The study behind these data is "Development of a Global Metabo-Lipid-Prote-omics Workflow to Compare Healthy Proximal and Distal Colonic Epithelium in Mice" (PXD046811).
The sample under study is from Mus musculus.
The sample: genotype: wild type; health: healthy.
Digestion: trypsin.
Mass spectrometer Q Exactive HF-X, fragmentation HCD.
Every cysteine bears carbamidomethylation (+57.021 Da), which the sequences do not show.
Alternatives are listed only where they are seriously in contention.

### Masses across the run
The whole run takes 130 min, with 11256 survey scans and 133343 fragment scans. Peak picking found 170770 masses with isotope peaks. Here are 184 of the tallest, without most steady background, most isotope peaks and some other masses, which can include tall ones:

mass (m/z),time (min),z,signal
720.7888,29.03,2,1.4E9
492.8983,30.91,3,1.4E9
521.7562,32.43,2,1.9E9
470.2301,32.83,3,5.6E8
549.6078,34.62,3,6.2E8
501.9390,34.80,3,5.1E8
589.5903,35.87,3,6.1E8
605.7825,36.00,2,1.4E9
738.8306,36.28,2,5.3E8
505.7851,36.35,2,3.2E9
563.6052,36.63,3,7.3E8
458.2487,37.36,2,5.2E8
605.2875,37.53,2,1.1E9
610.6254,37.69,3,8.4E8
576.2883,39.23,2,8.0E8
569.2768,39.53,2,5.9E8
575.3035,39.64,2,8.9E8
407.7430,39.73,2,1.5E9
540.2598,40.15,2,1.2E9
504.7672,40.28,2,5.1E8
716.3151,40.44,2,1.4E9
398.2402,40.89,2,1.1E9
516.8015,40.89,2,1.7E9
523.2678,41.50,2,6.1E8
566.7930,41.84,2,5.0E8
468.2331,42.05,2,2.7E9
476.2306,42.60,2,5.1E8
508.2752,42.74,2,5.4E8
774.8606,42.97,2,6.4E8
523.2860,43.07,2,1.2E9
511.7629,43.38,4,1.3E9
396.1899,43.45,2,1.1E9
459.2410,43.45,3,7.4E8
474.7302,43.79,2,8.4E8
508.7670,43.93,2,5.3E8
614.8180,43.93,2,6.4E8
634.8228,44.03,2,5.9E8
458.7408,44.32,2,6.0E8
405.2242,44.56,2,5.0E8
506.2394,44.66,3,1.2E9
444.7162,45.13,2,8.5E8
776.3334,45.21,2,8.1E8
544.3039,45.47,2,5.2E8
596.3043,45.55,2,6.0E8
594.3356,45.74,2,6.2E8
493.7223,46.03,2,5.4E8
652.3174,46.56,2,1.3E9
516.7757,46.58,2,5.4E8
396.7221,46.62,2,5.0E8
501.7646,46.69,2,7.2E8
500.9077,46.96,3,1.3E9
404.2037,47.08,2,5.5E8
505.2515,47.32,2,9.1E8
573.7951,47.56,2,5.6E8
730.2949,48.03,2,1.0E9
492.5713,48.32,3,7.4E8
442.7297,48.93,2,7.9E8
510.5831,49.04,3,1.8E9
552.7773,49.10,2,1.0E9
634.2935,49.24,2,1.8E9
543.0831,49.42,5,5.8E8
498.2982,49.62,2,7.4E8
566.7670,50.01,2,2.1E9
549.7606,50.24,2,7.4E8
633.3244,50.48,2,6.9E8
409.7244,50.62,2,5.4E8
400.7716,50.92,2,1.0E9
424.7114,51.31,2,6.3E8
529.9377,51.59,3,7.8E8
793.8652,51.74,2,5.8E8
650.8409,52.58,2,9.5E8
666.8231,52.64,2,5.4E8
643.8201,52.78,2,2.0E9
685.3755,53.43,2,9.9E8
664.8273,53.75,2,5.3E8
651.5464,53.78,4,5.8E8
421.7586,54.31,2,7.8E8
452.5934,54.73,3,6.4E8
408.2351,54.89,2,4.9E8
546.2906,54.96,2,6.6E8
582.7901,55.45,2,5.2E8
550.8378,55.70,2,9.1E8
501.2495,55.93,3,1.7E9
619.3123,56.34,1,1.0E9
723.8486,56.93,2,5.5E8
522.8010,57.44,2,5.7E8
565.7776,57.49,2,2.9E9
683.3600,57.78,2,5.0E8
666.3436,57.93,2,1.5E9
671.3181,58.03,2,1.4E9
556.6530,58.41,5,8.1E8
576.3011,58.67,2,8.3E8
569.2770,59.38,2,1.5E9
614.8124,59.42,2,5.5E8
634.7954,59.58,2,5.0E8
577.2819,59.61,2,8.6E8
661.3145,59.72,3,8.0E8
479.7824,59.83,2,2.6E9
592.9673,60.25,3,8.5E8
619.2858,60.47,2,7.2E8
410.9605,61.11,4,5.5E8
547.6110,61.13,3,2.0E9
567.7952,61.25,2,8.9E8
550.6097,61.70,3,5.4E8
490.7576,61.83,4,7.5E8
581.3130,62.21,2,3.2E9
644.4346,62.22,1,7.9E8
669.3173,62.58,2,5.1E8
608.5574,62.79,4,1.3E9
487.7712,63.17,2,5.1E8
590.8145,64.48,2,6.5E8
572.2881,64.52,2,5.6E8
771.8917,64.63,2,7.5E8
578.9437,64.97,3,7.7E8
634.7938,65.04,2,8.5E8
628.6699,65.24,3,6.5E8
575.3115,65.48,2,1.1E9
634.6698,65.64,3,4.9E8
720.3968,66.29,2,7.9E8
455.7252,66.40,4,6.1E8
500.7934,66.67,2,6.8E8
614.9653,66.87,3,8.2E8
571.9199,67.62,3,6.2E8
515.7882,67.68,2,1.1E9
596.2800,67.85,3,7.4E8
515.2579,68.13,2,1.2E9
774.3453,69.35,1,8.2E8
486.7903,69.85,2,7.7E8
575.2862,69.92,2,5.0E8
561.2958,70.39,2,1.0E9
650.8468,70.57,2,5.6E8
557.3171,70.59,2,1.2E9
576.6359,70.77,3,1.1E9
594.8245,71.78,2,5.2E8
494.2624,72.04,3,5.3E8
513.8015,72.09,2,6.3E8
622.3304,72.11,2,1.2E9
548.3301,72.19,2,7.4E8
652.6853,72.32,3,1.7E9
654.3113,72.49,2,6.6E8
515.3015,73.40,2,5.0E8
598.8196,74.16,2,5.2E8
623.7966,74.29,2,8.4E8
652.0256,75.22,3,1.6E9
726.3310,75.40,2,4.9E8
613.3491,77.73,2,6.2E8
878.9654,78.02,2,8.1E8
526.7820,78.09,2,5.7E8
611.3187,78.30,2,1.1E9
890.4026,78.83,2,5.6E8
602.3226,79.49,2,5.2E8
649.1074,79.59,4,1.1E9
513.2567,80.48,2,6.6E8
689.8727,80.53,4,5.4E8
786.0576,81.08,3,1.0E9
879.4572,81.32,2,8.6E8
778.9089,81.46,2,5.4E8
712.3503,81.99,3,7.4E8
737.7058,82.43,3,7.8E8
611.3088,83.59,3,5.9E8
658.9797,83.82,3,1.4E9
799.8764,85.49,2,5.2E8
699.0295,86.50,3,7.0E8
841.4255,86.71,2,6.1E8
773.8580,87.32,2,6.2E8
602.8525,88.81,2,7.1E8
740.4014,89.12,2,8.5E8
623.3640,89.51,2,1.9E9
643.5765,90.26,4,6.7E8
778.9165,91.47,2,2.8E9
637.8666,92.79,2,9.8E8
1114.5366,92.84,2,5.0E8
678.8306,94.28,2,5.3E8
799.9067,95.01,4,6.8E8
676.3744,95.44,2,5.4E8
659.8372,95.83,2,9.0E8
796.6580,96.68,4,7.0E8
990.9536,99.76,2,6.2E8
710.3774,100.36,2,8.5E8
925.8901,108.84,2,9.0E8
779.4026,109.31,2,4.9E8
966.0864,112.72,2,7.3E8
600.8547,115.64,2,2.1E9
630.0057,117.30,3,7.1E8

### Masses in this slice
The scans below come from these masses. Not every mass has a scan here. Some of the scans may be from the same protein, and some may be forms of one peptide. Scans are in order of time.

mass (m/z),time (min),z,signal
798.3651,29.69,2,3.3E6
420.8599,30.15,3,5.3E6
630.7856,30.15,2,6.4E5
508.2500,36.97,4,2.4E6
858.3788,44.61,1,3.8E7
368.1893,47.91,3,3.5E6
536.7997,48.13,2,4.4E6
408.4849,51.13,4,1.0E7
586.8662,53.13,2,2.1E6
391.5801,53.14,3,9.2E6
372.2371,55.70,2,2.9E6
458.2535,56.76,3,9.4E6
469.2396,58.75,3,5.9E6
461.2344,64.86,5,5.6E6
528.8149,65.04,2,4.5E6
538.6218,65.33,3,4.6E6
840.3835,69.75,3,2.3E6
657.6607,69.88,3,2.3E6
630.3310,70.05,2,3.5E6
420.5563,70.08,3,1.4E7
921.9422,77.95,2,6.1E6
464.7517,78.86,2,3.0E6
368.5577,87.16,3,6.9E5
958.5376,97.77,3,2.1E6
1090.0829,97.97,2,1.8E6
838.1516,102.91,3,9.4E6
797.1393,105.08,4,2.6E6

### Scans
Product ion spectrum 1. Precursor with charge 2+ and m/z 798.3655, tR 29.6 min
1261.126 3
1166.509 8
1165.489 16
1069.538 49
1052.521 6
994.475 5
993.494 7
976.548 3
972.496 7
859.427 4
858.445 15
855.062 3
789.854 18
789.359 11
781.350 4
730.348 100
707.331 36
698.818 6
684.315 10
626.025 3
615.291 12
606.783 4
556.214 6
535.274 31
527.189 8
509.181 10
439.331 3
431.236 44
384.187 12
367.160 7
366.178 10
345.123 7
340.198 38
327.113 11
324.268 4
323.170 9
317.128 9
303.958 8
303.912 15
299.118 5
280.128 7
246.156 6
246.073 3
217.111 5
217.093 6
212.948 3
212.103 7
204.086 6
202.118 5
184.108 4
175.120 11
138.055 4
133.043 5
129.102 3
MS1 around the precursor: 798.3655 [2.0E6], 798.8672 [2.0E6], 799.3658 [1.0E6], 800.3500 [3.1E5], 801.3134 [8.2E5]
Identified fragments: 133.043 C(cam) immonium, 175.120 y1, 184.108 int PN-CO, 212.103 int PN, 246.156 y2, 280.128 b3, 327.113 int PSC-H2O, 340.198 int PNK, 345.123 int PSC, 367.160 b4, 431.236 y4, 509.181 b5-H2O, 527.189 b5, 535.274 y10(2+), 556.214 int PSCPN, 606.783 y11-NH3(2+), 615.291 y11(2+), 684.315 int PSCPNK, 698.818 y13-NH3(2+), 707.331 y13(2+), 730.348 y7, 789.359 precursor-H2O(2+), 789.854 precursor-NH3(2+), 858.445 y8, 972.496 y9, 1052.521 y10-NH3, 1069.538 y10, 1165.489 b11
Leading candidate: [Gln->pyro-Glu]-QAPSCPNKPSDGQAR
P(correct): 0.99
Competing matches: none in contention
Protein: Leiomodin-1 (Lmod1, Q8BVA4)

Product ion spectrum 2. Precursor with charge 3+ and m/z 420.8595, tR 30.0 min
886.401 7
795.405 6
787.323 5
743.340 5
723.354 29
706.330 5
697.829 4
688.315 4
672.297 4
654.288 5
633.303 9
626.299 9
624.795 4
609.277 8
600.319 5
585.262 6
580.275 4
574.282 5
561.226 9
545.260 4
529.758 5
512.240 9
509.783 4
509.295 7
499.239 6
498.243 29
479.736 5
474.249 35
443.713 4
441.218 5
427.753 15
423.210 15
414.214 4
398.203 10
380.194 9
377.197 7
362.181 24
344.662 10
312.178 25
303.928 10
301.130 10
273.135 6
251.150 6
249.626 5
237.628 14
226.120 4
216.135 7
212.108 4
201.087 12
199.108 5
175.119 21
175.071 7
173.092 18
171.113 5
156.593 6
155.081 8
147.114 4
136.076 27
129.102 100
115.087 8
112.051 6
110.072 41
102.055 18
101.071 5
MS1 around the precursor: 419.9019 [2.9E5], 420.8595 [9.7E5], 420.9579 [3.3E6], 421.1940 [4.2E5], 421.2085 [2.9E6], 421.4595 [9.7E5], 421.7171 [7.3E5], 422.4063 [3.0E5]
Identified fragments: 102.055 E immonium, 175.071 a2, 175.119 y1, 237.628 y4(2+), 377.197 y3, 474.249 y4, 529.758 y9(2+), 561.226 b5, 787.323 b7
Leading candidate: DSSRDPEPAMR
P(correct): 0.90
Competing matches: none in contention
Protein: ADP-ribosylation factor GTPase-activating protein 3 (Arfgap3, Q9D8S3)

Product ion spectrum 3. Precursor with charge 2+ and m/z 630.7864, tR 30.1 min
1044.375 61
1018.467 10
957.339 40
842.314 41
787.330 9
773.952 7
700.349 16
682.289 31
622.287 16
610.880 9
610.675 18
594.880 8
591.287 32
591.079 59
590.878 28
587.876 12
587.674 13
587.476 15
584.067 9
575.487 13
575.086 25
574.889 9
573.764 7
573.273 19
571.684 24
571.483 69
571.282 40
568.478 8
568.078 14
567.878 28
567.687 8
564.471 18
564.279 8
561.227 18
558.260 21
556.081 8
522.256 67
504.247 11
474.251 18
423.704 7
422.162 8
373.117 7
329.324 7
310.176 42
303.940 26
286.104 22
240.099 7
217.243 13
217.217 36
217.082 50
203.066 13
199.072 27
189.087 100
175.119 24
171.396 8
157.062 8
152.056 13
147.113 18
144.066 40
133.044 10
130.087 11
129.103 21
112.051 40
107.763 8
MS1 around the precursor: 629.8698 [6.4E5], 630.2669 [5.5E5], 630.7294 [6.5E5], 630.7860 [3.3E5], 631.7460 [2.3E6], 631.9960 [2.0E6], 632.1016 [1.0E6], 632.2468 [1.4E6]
Same neutral mass as scan 2, in a different charge state and at about the same time. Shared peaks include scan 2's b5, b7, y1 and y4.
Identified fragments: 175.119 y1, 203.066 b2, 474.251 y4, 561.227 b5, 573.273 y10(2+), 700.349 y6, 787.330 b7
Leading candidate: DSSRDPEPAMR
P(correct): 0.90
Competing matches: none in contention
Protein: ADP-ribosylation factor GTPase-activating protein 3 (Arfgap3, Q9D8S3)
Probably co-isolated: DTSDCCPDYK, charge 2, m/z 630.73; its peaks: 147.113 y1, 217.082 b2, 310.176 y2, 522.256 y4, 682.289 y5, 842.314 y6, 1044.375 y8

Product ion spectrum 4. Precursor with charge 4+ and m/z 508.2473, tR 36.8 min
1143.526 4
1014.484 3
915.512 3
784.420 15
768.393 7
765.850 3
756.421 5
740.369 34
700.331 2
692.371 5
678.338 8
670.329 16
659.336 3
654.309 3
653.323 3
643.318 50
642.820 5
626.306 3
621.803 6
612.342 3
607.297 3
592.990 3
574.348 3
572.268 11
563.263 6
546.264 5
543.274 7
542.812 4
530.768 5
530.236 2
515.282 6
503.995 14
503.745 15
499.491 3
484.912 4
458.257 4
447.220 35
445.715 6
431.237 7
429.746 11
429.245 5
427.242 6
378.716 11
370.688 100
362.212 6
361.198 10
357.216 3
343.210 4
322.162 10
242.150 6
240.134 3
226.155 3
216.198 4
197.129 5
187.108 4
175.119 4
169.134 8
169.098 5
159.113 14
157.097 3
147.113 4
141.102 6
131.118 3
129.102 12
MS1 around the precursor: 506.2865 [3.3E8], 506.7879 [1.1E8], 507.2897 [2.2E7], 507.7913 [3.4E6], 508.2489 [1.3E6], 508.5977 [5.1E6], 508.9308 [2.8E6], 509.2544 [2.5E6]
Identified fragments: 175.119 y1, 361.198 y2, 445.715 y8(2+), 503.745 precursor-H2O(4+), 503.995 precursor-NH3(4+), 530.768 y10(2+), 765.850 y14(2+)
Leading candidate: ENKKPEDEGIGSGGRDWR
P(correct): 0.90
Competing matches: none in contention
Protein: Leiomodin-1 (Lmod1, Q8BVA4)

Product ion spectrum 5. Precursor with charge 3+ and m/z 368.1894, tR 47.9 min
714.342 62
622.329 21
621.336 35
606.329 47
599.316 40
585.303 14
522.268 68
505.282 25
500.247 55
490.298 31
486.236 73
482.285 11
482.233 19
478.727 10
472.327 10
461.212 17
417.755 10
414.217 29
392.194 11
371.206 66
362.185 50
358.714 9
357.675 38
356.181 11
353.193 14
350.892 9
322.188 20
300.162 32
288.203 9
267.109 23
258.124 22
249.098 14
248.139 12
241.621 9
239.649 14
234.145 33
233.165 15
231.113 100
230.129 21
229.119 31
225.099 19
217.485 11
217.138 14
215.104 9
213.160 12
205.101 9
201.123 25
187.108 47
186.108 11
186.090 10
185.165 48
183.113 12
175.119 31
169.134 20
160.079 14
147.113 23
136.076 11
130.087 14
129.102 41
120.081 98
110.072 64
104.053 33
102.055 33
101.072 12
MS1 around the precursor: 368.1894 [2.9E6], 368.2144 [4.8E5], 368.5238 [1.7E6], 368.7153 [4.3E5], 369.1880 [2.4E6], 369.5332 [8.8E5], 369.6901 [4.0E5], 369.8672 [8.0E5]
Identified fragments: 101.072 a1, 102.055 E immonium, 110.072 H immonium, 120.081 F immonium, 129.102 y1-H2O, 130.087 y1-NH3, 147.113 y1, 186.108 y3(2+), 187.108 int DV-CO, 201.123 int LD-CO, 215.104 int DV, 225.099 int HS, 229.119 int LD, 234.145 y2, 241.621 y4-H2O(2+), 248.139 a2, 249.098 int EH-H2O, 258.124 b2-H2O, 267.109 int EH, 300.162 y5(2+), 353.193 y3-H2O, 357.675 y6(2+), 362.185 precursor-H2O(3+), 371.206 y3, 414.217 y7(2+), 478.727 b8(2+), 482.233 y4-H2O, 486.236 b4-H2O, 500.247 y4, 585.303 b5-H2O, 599.316 y5, 714.342 y6
Leading candidate: QFLDVEHSK
P(correct): 0.99
Competing matches: none in contention
Protein: Fatty acid synthase (Fasn, P19096)

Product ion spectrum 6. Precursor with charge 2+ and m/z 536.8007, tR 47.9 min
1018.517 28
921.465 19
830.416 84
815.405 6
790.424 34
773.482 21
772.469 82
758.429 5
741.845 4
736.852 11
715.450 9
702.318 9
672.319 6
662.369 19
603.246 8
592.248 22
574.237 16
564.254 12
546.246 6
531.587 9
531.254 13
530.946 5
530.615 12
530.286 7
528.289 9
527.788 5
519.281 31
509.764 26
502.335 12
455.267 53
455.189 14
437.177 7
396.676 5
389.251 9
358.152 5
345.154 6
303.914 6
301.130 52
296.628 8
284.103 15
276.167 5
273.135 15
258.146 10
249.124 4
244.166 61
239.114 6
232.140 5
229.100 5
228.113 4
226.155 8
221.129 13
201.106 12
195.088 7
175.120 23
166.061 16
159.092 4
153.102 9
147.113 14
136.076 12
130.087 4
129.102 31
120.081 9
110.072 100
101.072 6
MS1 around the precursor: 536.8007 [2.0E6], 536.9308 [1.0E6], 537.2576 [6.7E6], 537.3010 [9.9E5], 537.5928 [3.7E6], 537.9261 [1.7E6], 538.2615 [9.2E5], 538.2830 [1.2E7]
Identified fragments: 110.072 H immonium, 136.076 Y immonium, 175.120 y1, 273.135 a2, 301.130 b2, 358.152 b3, 455.267 y8(2+), 502.335 y4, 527.788 precursor-H2O(2+), 528.289 precursor-NH3(2+), 672.319 b6, 715.450 y6, 772.469 y7
Leading candidate: YHGNVTLLR
P(correct): 0.99
Competing matches: none in contention
Protein: Fatty acid synthase (Fasn, P19096)
Probably co-isolated: HTTDHPMQCILTR, charge 3, m/z 537.26; its peaks: 239.114 b2, 276.167 y2, 389.251 y3, 455.189 b4, 592.248 b5, 662.369 y5, 790.424 y6, 921.465 y7, 1018.517 y8

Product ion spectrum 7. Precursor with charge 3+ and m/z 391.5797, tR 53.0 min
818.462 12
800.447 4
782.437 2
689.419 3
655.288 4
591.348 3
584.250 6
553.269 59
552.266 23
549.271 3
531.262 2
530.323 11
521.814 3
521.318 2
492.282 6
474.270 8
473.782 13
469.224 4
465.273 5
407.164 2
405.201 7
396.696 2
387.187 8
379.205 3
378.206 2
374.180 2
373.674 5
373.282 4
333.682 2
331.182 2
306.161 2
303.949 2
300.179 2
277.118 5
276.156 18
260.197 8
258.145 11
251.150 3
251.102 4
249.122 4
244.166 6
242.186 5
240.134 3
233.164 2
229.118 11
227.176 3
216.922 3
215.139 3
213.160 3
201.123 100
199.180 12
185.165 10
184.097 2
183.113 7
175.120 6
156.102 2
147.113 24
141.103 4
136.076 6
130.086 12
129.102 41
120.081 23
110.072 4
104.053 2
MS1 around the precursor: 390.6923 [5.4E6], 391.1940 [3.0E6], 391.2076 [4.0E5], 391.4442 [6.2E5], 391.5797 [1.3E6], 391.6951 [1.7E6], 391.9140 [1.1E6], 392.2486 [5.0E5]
Identified fragments: 129.102 y1-H2O, 130.086 y1-NH3, 147.113 y1, 199.180 a2, 227.176 b2, 242.186 y2-H2O, 260.197 y2, 373.282 y3, 465.273 y8-NH3(2+), 473.782 y8(2+), 521.318 y9-H2O(2+), 521.814 y9-NH3(2+), 530.323 y9(2+), 689.419 y6, 782.437 b7-H2O, 800.447 b7, 818.462 y7
Leading candidate: LLKENTTLLK
P(correct): 0.99
Competing matches: none in contention
Protein: Leiomodin-1 (Lmod1, Q8BVA4)

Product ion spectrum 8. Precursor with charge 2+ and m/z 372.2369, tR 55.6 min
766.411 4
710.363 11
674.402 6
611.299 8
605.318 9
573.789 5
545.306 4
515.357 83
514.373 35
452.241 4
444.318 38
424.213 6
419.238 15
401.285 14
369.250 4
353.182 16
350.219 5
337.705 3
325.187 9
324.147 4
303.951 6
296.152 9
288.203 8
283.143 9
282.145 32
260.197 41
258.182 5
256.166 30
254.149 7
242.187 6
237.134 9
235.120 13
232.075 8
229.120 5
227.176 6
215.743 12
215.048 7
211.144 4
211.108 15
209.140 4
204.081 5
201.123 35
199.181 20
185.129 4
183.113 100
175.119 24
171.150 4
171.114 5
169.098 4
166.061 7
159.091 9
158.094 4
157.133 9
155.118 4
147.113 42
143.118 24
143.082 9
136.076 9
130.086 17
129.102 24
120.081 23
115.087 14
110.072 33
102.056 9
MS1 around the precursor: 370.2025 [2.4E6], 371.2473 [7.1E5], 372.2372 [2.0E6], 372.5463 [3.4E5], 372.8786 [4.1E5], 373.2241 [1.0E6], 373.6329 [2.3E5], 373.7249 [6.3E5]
Identified fragments: 102.056 a1, 129.102 y1-H2O, 130.086 y1-NH3, 147.113 y1, 201.123 a2, 211.108 b2-H2O, 229.120 b2, 242.187 y2-H2O, 256.166 int AAL, 258.182 y5(2+), 260.197 y2, 282.145 b3-H2O, 353.182 b4-H2O, 369.250 int AALL, 444.318 y4, 515.357 y5
Leading candidate: EVAALLK
P(correct): 0.90
Competing matches: none in contention
Protein: Fatty acid synthase (Fasn, P19096) (or a close relative)

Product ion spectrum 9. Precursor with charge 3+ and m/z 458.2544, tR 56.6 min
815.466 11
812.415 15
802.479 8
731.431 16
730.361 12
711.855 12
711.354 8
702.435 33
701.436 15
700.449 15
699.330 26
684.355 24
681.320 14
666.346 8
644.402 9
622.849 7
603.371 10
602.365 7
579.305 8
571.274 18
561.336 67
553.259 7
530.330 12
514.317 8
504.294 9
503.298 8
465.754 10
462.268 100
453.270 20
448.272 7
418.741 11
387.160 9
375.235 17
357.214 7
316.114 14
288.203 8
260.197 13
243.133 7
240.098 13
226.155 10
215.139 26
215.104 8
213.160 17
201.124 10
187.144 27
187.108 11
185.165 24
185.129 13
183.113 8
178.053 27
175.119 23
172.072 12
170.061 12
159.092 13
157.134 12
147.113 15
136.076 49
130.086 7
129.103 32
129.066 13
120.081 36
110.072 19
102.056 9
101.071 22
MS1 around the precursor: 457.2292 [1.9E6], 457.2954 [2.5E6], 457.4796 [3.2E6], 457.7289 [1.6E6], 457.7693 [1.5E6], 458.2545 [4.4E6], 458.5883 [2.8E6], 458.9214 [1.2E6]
Identified fragments: 101.071 a2, 102.056 E immonium, 129.066 b2, 175.119 y1, 288.203 y2, 375.235 y3, 462.268 y4, 561.336 y5, 571.274 int PKEES, 622.849 y11(2+), 681.320 b7-H2O, 684.355 int PKEESI, 699.330 b7, 812.415 b8
Leading candidate: GAPKEESIVSSLR
P(correct): 0.99
Competing matches: none in contention
Protein: ADP-ribosylation factor GTPase-activating protein 3 (Arfgap3, Q9D8S3)

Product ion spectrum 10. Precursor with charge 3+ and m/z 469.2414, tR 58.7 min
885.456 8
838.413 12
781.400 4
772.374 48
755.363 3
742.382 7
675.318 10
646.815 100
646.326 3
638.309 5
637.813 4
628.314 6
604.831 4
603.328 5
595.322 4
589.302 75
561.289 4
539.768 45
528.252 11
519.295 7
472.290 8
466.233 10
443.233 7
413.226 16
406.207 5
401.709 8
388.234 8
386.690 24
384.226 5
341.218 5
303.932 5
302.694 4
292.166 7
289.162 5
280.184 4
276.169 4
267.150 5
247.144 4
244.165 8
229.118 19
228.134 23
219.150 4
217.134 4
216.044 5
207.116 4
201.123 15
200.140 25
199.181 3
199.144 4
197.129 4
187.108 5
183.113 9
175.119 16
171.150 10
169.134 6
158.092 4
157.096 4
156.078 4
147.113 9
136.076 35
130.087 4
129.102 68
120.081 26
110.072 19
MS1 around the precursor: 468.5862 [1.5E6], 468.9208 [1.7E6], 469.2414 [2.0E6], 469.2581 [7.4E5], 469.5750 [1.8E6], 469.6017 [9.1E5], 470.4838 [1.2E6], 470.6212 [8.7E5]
Identified fragments: 120.081 F immonium, 129.102 int VG-CO, 157.096 int VG, 158.092 y1-NH3, 175.119 y1, 201.123 a2, 219.150 int VF-CO, 229.118 b2, 247.144 int VF, 289.162 y3, 388.234 y4, 401.709 y7(2+), 466.233 y8(2+), 539.768 y9(2+), 589.302 y10(2+), 637.813 y11-H2O(2+), 638.309 y11-H2O(2+) 13C, 646.815 y11(2+), 742.382 b6-H2O
Leading candidate: IDVFEREEVGGR
P(correct): 0.99
Competing matches: none in contention
Protein: Prenylcysteine oxidase 1 (Pcyox1, Q9CQF9)
Probably co-isolated: YKNILPFDHTR, charge 3, m/z 468.59; its peaks: 276.169 y2, 292.166 b2, 406.207 b3, 413.226 y3, 519.295 b4, 528.252 y4, 675.318 y5, 772.374 y6, 885.456 y7

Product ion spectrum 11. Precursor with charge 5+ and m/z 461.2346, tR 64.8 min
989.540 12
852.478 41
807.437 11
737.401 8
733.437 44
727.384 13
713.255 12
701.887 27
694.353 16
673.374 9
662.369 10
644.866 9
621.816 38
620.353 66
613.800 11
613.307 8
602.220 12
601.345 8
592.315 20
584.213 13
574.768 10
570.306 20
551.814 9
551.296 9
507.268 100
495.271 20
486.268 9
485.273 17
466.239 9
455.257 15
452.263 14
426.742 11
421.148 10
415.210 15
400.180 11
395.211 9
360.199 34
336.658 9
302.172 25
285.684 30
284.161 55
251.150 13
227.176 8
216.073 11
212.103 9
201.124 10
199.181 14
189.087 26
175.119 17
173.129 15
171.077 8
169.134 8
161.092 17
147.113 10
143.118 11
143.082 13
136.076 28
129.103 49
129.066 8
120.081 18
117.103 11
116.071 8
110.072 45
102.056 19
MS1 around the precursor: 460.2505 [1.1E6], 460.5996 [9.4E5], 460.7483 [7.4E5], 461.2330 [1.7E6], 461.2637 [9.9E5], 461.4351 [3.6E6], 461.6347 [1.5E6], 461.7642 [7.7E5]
Identified fragments: 102.056 E immonium, 110.072 H immonium, 129.103 y1-H2O, 136.076 Y immonium, 147.113 y1, 415.210 y3, 426.742 y7(2+), 495.271 y8(2+), 551.814 y9(2+), 601.345 y10(2+), 644.866 y11(2+), 673.374 y12(2+), 701.887 y13(2+), 737.401 y14(2+), 852.478 y7, 989.540 y8
Leading candidate: VQGHDYEAGGSVIHPLNLHMK
P(correct): 0.99
Competing matches: none in contention
Protein: Prenylcysteine oxidase 1 (Pcyox1, Q9CQF9)
Probably co-isolated: LKNEIPNSHILDQYR, charge 4, m/z 460.75; its peaks: 175.119 y1, 466.239 y3, 485.273 b4, 694.353 y5, 807.437 y6

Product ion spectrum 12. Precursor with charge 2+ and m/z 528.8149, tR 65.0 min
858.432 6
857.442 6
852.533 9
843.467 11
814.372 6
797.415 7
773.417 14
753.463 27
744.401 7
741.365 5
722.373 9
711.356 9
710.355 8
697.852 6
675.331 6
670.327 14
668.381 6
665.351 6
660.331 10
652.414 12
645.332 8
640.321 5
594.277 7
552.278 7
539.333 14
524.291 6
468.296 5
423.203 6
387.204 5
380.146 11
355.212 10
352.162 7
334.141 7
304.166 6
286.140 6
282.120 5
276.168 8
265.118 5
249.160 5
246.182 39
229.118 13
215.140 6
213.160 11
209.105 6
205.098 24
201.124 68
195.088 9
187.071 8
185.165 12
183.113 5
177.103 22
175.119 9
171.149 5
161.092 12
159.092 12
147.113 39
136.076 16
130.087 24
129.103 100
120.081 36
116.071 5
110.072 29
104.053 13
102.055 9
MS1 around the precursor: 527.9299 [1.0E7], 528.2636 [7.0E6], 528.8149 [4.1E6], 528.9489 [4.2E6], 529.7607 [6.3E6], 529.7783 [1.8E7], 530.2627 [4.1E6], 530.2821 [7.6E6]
Identified fragments: 110.072 H immonium, 120.081 F immonium, 129.103 y1-H2O, 130.087 y1-NH3, 147.113 y1, 177.103 a2, 201.124 y2-NH3, 205.098 b2, 276.168 a3, 304.166 b3, 355.212 y3, 387.204 b4-H2O, 468.296 y4, 539.333 y5, 652.414 y6, 753.463 y7, 852.533 y8
Leading candidate: GFVTIAIHAK
P(correct): 0.99
Competing matches: none in contention
Protein: UPF0235 protein C15orf40 homolog (Q9CRC3)

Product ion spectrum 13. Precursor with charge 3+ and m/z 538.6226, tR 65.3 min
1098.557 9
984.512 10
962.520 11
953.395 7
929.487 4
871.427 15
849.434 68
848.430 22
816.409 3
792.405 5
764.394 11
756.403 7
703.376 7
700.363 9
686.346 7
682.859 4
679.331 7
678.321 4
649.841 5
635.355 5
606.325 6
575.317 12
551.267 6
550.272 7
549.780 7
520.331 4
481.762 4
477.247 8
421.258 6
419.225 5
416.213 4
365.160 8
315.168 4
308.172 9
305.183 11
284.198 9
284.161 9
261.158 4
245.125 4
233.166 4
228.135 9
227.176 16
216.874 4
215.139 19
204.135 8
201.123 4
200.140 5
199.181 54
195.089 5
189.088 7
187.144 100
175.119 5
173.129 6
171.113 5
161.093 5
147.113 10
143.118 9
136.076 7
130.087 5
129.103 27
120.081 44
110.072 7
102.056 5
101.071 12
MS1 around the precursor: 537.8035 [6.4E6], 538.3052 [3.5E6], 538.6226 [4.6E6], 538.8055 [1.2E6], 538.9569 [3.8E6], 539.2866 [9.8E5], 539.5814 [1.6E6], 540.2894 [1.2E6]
Identified fragments: 110.072 H immonium, 129.103 y1-H2O, 130.087 y1-NH3, 147.113 y1, 187.144 a2, 201.123 y4-NH3(2+), 204.135 y2, 215.139 b2, 305.183 y3, 315.168 int SLN, 416.213 int TSLN, 549.780 y10(2+), 606.325 y11(2+), 649.841 y12(2+), 700.363 y13(2+), 756.403 y7, 871.427 y8, 984.512 y9, 1098.557 y10
Leading candidate: TITSLNLDSNHITGK
P(correct): 0.99
Competing matches: none in contention
Protein: Leiomodin-1 (Lmod1, Q8BVA4)
Probably co-isolated: GHILVDEFQNTNVK, charge 3, m/z 538.62; its peaks: 195.089 b2, 308.172 b3, 421.258 b4, 575.317 y5, 635.355 b6, 703.376 y6, 764.394 b7

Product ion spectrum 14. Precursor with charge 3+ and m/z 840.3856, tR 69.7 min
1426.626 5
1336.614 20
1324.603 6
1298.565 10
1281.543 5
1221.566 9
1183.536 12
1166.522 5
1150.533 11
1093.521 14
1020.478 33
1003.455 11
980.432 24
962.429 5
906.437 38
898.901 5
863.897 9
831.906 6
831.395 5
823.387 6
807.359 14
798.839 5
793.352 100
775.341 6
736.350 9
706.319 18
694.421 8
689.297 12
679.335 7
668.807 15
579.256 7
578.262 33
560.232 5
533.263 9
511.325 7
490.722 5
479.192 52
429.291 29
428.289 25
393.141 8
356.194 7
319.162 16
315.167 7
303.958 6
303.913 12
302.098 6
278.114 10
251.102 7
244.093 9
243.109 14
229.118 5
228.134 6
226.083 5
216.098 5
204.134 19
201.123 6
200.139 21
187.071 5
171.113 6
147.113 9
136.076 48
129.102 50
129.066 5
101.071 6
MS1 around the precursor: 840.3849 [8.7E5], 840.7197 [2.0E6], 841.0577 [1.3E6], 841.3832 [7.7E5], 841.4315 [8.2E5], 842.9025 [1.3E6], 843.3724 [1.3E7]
Identified fragments: 101.071 Q immonium, 129.066 int GA, 129.102 y1-H2O, 136.076 Y immonium, 147.113 y1, 171.113 int LG, 187.071 int GE, 200.139 b2, 201.123 int LS, 204.134 y2, 216.098 int SQ, 228.134 int NL, 229.118 int DL, 244.093 int GAD, 278.114 int YN, 302.098 int GED, 315.167 int NLS, 319.162 y3, 393.141 int DYN, 479.192 y4, 490.722 b10(2+), 578.262 y5, 668.807 b14(2+), 679.335 b7, 689.297 y6-NH3, 706.319 y6, 775.341 y7-H2O, 793.352 y7, 798.839 b16-NH3(2+), 807.359 b16(2+), 863.897 b17(2+), 898.901 b18-NH3(2+), 906.437 y8, 962.429 b10-H2O, 980.432 b10, 1003.455 y9-NH3, 1020.478 y9, 1093.521 b11, 1150.533 b12, 1166.522 y10-NH3, 1183.536 y10, 1221.566 b13, 1281.543 y11-NH3, 1298.565 y11, 1336.614 b14, 1426.626 y13
Leading candidate: AKTGGTYGEDLGADYNLSQVCDGK
P(correct): 0.99
Competing matches: none in contention
Protein: Fatty acid synthase (Fasn, P19096)

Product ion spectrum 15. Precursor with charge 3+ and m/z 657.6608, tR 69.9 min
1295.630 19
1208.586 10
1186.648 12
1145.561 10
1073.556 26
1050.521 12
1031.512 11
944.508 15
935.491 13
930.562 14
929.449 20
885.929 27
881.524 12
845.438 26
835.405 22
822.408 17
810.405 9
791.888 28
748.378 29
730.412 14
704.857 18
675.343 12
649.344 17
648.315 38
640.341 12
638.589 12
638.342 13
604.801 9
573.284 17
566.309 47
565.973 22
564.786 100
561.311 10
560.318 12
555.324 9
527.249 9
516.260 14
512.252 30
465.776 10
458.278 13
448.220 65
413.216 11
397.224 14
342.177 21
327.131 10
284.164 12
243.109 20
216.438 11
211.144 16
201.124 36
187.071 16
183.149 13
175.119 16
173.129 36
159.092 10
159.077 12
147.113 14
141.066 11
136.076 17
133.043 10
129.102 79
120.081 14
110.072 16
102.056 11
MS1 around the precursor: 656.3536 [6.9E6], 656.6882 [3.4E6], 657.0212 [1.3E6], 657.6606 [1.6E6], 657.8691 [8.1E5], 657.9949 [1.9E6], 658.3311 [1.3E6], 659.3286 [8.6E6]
Identified fragments: 102.056 E immonium, 120.081 F immonium, 129.102 y1-H2O, 147.113 y1, 173.129 a2, 201.124 b2, 284.164 b3-H2O, 560.318 y4, 604.801 y10(2+), 648.315 y11(2+), 675.343 y5, 704.857 y12(2+), 748.378 y13(2+), 791.888 y14(2+), 822.408 y6, 835.405 y15(2+), 885.929 y16(2+), 929.449 y17(2+), 935.491 y7, 1050.521 y8, 1208.586 y10, 1295.630 y11
Leading candidate: LSTSSSISSADLFDEQRK
P(correct): 0.99
Competing matches: none in contention
Protein: ADP-ribosylation factor GTPase-activating protein 3 (Arfgap3, Q9D8S3)

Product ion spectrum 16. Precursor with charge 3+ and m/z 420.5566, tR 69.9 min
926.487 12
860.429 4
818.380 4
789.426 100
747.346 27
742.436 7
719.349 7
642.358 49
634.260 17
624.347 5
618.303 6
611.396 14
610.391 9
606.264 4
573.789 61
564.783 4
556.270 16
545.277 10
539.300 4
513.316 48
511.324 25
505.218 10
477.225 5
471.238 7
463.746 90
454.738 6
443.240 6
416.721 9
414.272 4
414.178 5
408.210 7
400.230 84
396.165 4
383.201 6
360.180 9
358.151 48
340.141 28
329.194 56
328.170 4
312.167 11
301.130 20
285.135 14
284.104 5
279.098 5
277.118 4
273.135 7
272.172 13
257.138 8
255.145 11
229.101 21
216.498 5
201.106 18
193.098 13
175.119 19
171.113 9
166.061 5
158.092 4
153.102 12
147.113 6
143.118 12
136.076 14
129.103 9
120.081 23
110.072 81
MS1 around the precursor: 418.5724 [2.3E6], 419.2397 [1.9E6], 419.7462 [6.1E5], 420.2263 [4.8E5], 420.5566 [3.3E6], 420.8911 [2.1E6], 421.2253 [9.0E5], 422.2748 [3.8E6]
Identified fragments: 110.072 H immonium, 120.081 F immonium, 136.076 Y immonium, 143.118 a2, 153.102 b2-H2O, 158.092 y1-NH3, 171.113 b2, 175.119 y1, 255.145 y2-NH3, 257.138 int HF-CO, 272.172 y2, 273.135 int YH-CO, 277.118 int FE, 285.135 int HF, 301.130 int YH, 312.167 y3-NH3, 329.194 y3, 358.151 int GYH, 383.201 y4-NH3, 396.165 int HFE-H2O, 400.230 y4, 414.178 int HFE, 443.240 a4, 454.738 y8-H2O(2+), 463.746 y8(2+), 471.238 b4, 505.218 int GYHF, 513.316 y5, 545.277 y9(2+), 564.783 y10-H2O(2+), 573.789 y10(2+), 618.303 b5, 624.347 y6-H2O, 642.358 y6, 719.349 a6, 747.346 b6, 789.426 y7, 860.429 b7, 926.487 y8
Leading candidate: LGYHFELAGPR
P(correct): 0.99
Competing matches: none in contention
Protein: Leiomodin-1 (Lmod1, Q8BVA4)

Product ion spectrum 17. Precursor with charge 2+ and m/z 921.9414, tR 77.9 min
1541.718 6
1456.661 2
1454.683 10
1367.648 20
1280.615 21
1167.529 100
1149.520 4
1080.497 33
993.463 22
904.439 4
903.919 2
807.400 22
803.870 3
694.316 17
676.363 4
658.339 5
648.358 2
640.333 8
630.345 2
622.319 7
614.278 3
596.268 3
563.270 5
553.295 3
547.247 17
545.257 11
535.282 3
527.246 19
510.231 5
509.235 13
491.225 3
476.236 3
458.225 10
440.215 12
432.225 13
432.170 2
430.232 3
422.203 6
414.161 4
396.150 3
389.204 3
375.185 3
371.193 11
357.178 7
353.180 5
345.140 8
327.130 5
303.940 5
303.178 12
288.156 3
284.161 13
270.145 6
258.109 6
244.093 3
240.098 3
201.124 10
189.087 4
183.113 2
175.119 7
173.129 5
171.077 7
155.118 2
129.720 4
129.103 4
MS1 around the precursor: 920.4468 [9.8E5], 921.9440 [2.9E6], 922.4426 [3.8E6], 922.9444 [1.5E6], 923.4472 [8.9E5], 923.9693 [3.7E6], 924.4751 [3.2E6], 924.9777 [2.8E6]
Relative to scan 15, the neutral mass is about 128.09 Da lighter. Recurring here: scan 15's b2. Shifted by that mass: scan 15's y4 to 432.225 (y3 here), y5 to 547.247 (y4 here), y6 to 694.316 (y5 here), y7 to 807.400 (y6 here), y10 to 1080.497 (y9 here).
Identified fragments: 171.077 int ST-H2O, 173.129 a2, 175.119 y1, 183.113 b2-H2O, 189.087 int ST, 201.124 b2, 240.098 int EQ-H2O, 258.109 int EQ, 270.145 int SSI-H2O, 284.161 b3-H2O, 288.156 int SSI, 303.178 y2, 371.193 b4-H2O, 375.185 int SSSI, 389.204 b4, 432.225 y3, 458.225 b5-H2O, 476.236 b5, 545.257 b6-H2O, 547.247 y4, 563.270 b6, 658.339 b7-H2O, 694.316 y5, 807.400 y6, 993.463 y8, 1080.497 y9, 1149.520 y10-H2O, 1167.529 y10, 1280.615 y11, 1367.648 y12, 1454.683 y13, 1541.718 y14
Leading candidate: LSTSSSISSADLFDEQR
P(correct): 0.99
Competing matches: none in contention
Protein: ADP-ribosylation factor GTPase-activating protein 3 (Arfgap3, Q9D8S3)

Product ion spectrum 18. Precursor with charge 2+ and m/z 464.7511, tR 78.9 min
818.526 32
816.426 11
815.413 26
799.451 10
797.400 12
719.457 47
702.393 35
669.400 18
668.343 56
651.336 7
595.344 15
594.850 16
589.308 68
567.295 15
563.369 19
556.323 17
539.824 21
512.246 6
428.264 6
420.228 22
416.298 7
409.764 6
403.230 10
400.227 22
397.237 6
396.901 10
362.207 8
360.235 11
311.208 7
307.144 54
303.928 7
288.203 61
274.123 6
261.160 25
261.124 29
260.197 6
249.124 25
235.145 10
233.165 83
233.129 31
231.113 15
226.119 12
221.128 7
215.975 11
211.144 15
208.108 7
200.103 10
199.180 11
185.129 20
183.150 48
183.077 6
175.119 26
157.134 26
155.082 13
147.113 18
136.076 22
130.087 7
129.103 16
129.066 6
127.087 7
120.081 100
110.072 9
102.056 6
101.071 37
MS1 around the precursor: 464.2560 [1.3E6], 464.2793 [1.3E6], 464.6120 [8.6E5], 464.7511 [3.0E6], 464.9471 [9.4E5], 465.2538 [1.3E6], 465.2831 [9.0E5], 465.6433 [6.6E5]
Identified fragments: 120.081 F immonium, 129.103 y1-H2O, 130.087 y1-NH3, 147.113 y1, 233.165 a2, 261.160 b2, 307.144 y2, 362.207 b3, 420.228 y3, 567.295 y4, 668.343 y5, 797.400 y6-H2O, 815.413 y6
Leading candidate: IFTFICK
P(correct): 0.99
Competing matches: none in contention
Protein: PTB domain-containing engulfment adapter protein 1 (Gulp1, Q8K2A1)
Probably co-isolated: AGPIWDLR, charge 2, m/z 464.26; its peaks: 129.066 b2, 175.119 y1, 226.119 b3, 288.203 y2, 403.230 y3, 589.308 y4, 702.393 y5, 799.451 y6

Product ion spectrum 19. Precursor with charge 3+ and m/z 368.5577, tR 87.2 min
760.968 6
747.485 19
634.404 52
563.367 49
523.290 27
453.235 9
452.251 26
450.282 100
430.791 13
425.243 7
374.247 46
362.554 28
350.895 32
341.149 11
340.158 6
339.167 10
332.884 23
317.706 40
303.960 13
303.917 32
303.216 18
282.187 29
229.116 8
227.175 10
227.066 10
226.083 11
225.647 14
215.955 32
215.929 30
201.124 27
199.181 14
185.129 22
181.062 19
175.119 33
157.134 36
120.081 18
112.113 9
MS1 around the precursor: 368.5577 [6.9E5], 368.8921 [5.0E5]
Identified fragments: 120.081 F immonium, 157.134 int LA-CO, 175.119 y1, 185.129 int LA, 199.181 int IL-CO, 225.647 y3(2+), 226.083 b2-H2O, 227.066 b2-NH3, 227.175 int IL, 282.187 y4(2+), 303.216 y2, 317.706 y5(2+), 339.167 b3-H2O, 362.554 precursor-H2O(3+), 374.247 y6(2+), 430.791 y7(2+), 450.282 y3, 452.251 b4-H2O, 453.235 b4-NH3, 523.290 b5-H2O, 563.367 y4, 634.404 y5, 747.485 y6
Leading candidate: QDILAIFKR
P(correct): 0.99
Competing matches: none in contention
Protein: ADP-ribosylation factor GTPase-activating protein 3 (Arfgap3, Q9D8S3)

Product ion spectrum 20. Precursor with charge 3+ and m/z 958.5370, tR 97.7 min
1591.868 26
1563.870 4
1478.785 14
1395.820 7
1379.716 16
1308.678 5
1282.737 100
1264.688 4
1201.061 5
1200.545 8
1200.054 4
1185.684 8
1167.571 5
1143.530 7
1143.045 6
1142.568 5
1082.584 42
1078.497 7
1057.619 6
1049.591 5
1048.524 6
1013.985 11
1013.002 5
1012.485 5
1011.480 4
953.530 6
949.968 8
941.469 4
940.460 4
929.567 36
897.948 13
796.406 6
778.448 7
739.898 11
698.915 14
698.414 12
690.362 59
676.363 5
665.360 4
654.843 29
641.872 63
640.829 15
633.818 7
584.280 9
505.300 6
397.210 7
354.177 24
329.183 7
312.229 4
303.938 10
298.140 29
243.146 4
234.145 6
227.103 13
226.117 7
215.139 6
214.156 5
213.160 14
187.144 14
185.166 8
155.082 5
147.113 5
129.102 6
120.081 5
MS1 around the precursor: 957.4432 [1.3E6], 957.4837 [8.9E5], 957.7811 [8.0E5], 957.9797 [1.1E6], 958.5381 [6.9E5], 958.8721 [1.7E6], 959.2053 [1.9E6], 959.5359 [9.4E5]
Identified fragments: 129.102 y1-H2O, 147.113 y1, 155.082 int PG, 185.166 a2, 187.144 int TL-CO, 213.160 b2, 215.139 int TL, 226.117 int QP, 227.103 int EP, 234.145 y2, 298.140 int PEA, 312.229 b3, 354.177 int PGAQ, 397.210 int PEAV, 505.300 y5, 641.872 y13(2+), 654.843 b11(2+), 690.362 b12(2+), 698.414 y14(2+), 698.915 y14(2+) 13C, 739.898 b13(2+), 929.567 y9, 1057.619 y10, 1082.584 b9, 1185.684 y12, 1282.737 y13, 1308.678 b11, 1379.716 b12, 1395.820 y14, 1478.785 b13, 1563.870 a14, 1591.868 b14
Leading candidate: VLVQVREEEPEAVLPGAQPTLISAISK
P(correct): 0.99
Competing matches: none in contention
Protein: Fatty acid synthase (Fasn, P19096)

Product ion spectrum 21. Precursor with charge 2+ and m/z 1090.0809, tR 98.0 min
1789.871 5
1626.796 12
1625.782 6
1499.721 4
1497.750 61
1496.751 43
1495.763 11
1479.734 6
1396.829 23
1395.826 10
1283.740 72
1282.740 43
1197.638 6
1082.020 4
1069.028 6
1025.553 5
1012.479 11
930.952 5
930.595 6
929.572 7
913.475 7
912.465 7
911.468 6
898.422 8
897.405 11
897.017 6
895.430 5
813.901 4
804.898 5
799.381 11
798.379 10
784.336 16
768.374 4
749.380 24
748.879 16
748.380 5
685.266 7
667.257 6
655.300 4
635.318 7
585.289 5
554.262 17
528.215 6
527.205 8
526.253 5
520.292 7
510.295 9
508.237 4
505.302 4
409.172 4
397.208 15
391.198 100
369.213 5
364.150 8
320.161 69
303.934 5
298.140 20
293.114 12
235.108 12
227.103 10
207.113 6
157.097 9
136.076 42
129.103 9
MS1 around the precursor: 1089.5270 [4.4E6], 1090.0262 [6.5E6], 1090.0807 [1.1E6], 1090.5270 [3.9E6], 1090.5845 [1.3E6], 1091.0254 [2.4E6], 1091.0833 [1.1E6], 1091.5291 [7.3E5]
Compared with scan 20, the neutral mass is about 694.44 Da lighter. Recurring here: that scan's y5, y9, y13 and y14. Moved by the same mass: that scan's b12 to 685.266 (b6 here), b13 to 784.336 (b7 here).
Identified fragments: 129.103 y1-H2O, 505.302 y5, 667.257 b6-H2O, 685.266 b6, 784.336 b7, 897.405 b8, 929.572 y9, 1025.553 y20(2+), 1282.740 y13, 1395.826 y14
Leading candidate: EEEPEAVLPGAQPTLISAISK
P(correct): 0.90
Competing matches: none in contention
Protein: Fatty acid synthase (Fasn, P19096)

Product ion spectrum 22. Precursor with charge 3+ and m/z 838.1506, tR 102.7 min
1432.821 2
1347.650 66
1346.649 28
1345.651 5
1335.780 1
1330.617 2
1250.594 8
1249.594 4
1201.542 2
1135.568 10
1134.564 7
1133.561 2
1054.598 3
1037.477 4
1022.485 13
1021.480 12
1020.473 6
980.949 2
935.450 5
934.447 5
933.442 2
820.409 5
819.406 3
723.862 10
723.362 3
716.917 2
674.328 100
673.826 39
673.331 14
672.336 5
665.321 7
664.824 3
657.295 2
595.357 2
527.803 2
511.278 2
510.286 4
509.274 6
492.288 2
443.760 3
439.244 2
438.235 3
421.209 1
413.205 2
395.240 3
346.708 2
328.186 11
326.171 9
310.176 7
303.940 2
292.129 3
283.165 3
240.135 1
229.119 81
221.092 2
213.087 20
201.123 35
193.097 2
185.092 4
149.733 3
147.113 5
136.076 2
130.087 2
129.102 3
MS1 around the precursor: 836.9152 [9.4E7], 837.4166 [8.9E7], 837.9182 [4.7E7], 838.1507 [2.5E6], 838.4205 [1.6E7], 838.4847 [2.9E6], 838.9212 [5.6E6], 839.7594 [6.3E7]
Identified fragments: 129.102 y1-H2O, 130.087 y1-NH3, 147.113 y1, 240.135 b3-NH3, 346.708 b8(2+), 443.760 b10(2+), 492.288 b11(2+), 527.803 y9(2+), 595.357 b7, 716.917 y13(2+), 1054.598 y9, 1335.780 y12, 1432.821 y13
Leading candidate: KAGVPAAPPPPPPPLAPPLIMENLK
P(correct): 0.90
Competing matches: none in contention
Protein: Leiomodin-1 (Lmod1, Q8BVA4)
Probably co-isolated: DLVPDLSNFYAQYK, charge 2, m/z 836.92; its peaks: 229.119 b2, 310.176 y2, 328.186 b3, 438.235 y3, 509.274 y4, 672.336 y5, 819.406 y6, 933.442 y7, 1020.473 y8, 1133.561 y9, 1345.651 y11

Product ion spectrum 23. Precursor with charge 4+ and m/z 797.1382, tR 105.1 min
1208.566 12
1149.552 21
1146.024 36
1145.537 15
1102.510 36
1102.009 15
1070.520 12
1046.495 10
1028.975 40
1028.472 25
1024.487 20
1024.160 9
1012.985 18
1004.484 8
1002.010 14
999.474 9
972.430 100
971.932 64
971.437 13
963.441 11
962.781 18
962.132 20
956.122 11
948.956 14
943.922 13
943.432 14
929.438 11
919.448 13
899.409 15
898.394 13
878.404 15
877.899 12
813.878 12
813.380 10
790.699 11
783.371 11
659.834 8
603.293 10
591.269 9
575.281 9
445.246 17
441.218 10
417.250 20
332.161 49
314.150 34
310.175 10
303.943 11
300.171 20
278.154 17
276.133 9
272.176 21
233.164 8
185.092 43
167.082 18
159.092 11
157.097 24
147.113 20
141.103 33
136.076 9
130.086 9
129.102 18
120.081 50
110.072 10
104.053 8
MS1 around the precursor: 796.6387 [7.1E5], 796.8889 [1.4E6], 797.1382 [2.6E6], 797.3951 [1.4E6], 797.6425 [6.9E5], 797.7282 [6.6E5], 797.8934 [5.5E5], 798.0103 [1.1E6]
Identified fragments: 104.053 M immonium, 120.081 F immonium, 129.102 y1-H2O, 130.086 y1-NH3, 136.076 Y immonium, 147.113 y1, 159.092 W immonium, 272.176 a2, 300.171 b2, 310.175 y2, 441.218 y3, 591.269 y9(2+), 783.371 y6, 898.394 y7, 899.409 y14(2+), 948.956 y15(2+), 962.132 y23(3+), 1002.010 b16(2+), 1004.484 y16-NH3(2+), 1012.985 y16(2+), 1024.160 y24(3+), 1024.487 y24(3+) 13C, 1028.472 b8-H2O, 1046.495 b8
Leading candidate: IWETCKDLLQVSRPEFPWDNIDMYK selected as M+2
P(correct): 0.99
Competing matches: none in contention
Protein: Proenkephalin-A (Penk, P22005)

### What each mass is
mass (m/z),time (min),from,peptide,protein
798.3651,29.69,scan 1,[Gln->pyro-Glu]-QAPSCPNKPSDGQAR,Lmod1
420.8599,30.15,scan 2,DSSRDPEPAMR,Arfgap3
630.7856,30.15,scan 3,DSSRDPEPAMR,Arfgap3
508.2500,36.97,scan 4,ENKKPEDEGIGSGGRDWR,Lmod1
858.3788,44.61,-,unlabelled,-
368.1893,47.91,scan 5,QFLDVEHSK,Fasn
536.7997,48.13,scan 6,YHGNVTLLR,Fasn
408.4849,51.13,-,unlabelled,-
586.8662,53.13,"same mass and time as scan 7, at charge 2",LLKENTTLLK,Lmod1
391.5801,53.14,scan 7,LLKENTTLLK,Lmod1
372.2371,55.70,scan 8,EVAALLK,Fasn (or a close relative)
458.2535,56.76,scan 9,GAPKEESIVSSLR,Arfgap3
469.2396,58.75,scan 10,IDVFEREEVGGR,Pcyox1
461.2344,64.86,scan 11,VQGHDYEAGGSVIHPLNLHMK,Pcyox1
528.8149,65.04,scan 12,GFVTIAIHAK,UPF0235 protein C15orf40 homolog (Q9CRC3)
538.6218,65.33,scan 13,TITSLNLDSNHITGK,Lmod1
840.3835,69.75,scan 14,AKTGGTYGEDLGADYNLSQVCDGK,Fasn
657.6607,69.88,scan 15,LSTSSSISSADLFDEQRK,Arfgap3
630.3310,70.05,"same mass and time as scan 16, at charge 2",LGYHFELAGPR,Lmod1
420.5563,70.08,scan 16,LGYHFELAGPR,Lmod1
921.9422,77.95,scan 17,LSTSSSISSADLFDEQR,Arfgap3
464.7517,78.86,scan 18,IFTFICK,Gulp1
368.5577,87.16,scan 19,QDILAIFKR,Arfgap3
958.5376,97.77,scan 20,VLVQVREEEPEAVLPGAQPTLISAISK,Fasn
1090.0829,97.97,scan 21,EEEPEAVLPGAQPTLISAISK,Fasn
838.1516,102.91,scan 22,KAGVPAAPPPPPPPLAPPLIMENLK,Lmod1
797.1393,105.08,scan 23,IWETCKDLLQVSRPEFPWDNIDMYK selected as M+2,Penk

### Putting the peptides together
- Scans 1, 4, 7, 13, 16 and 22: 6 peptides of Leiomodin-1 (Lmod1, Q8BVA4). These scans cover residues 243-260, 289-303, 383-397, 435-455 and 522-546 of its 595 residues.
- Scans 2, 3, 9, 15, 17 and 19: 5 peptides of ADP-ribosylation factor GTPase-activating protein 3 (Arfgap3, Q9D8S3). These scans cover residues 7-15, 264-276, 389-399 and 457-474 of its 523 residues.
- Scans 5, 6, 8, 14, 20 and 21: 6 peptides of Fatty acid synthase (Fasn, P19096). These scans cover residues 1802-1808, 1845-1871, 2367-2375 and 2432-2464 of its 2504 residues. 1 of the peptides could also come from a close relative.
- Scans 10 and 11: 2 peptides of Prenylcysteine oxidase 1 (Pcyox1, Q9CQF9). These scans cover residues 63-74 and 80-100 of its 505 residues.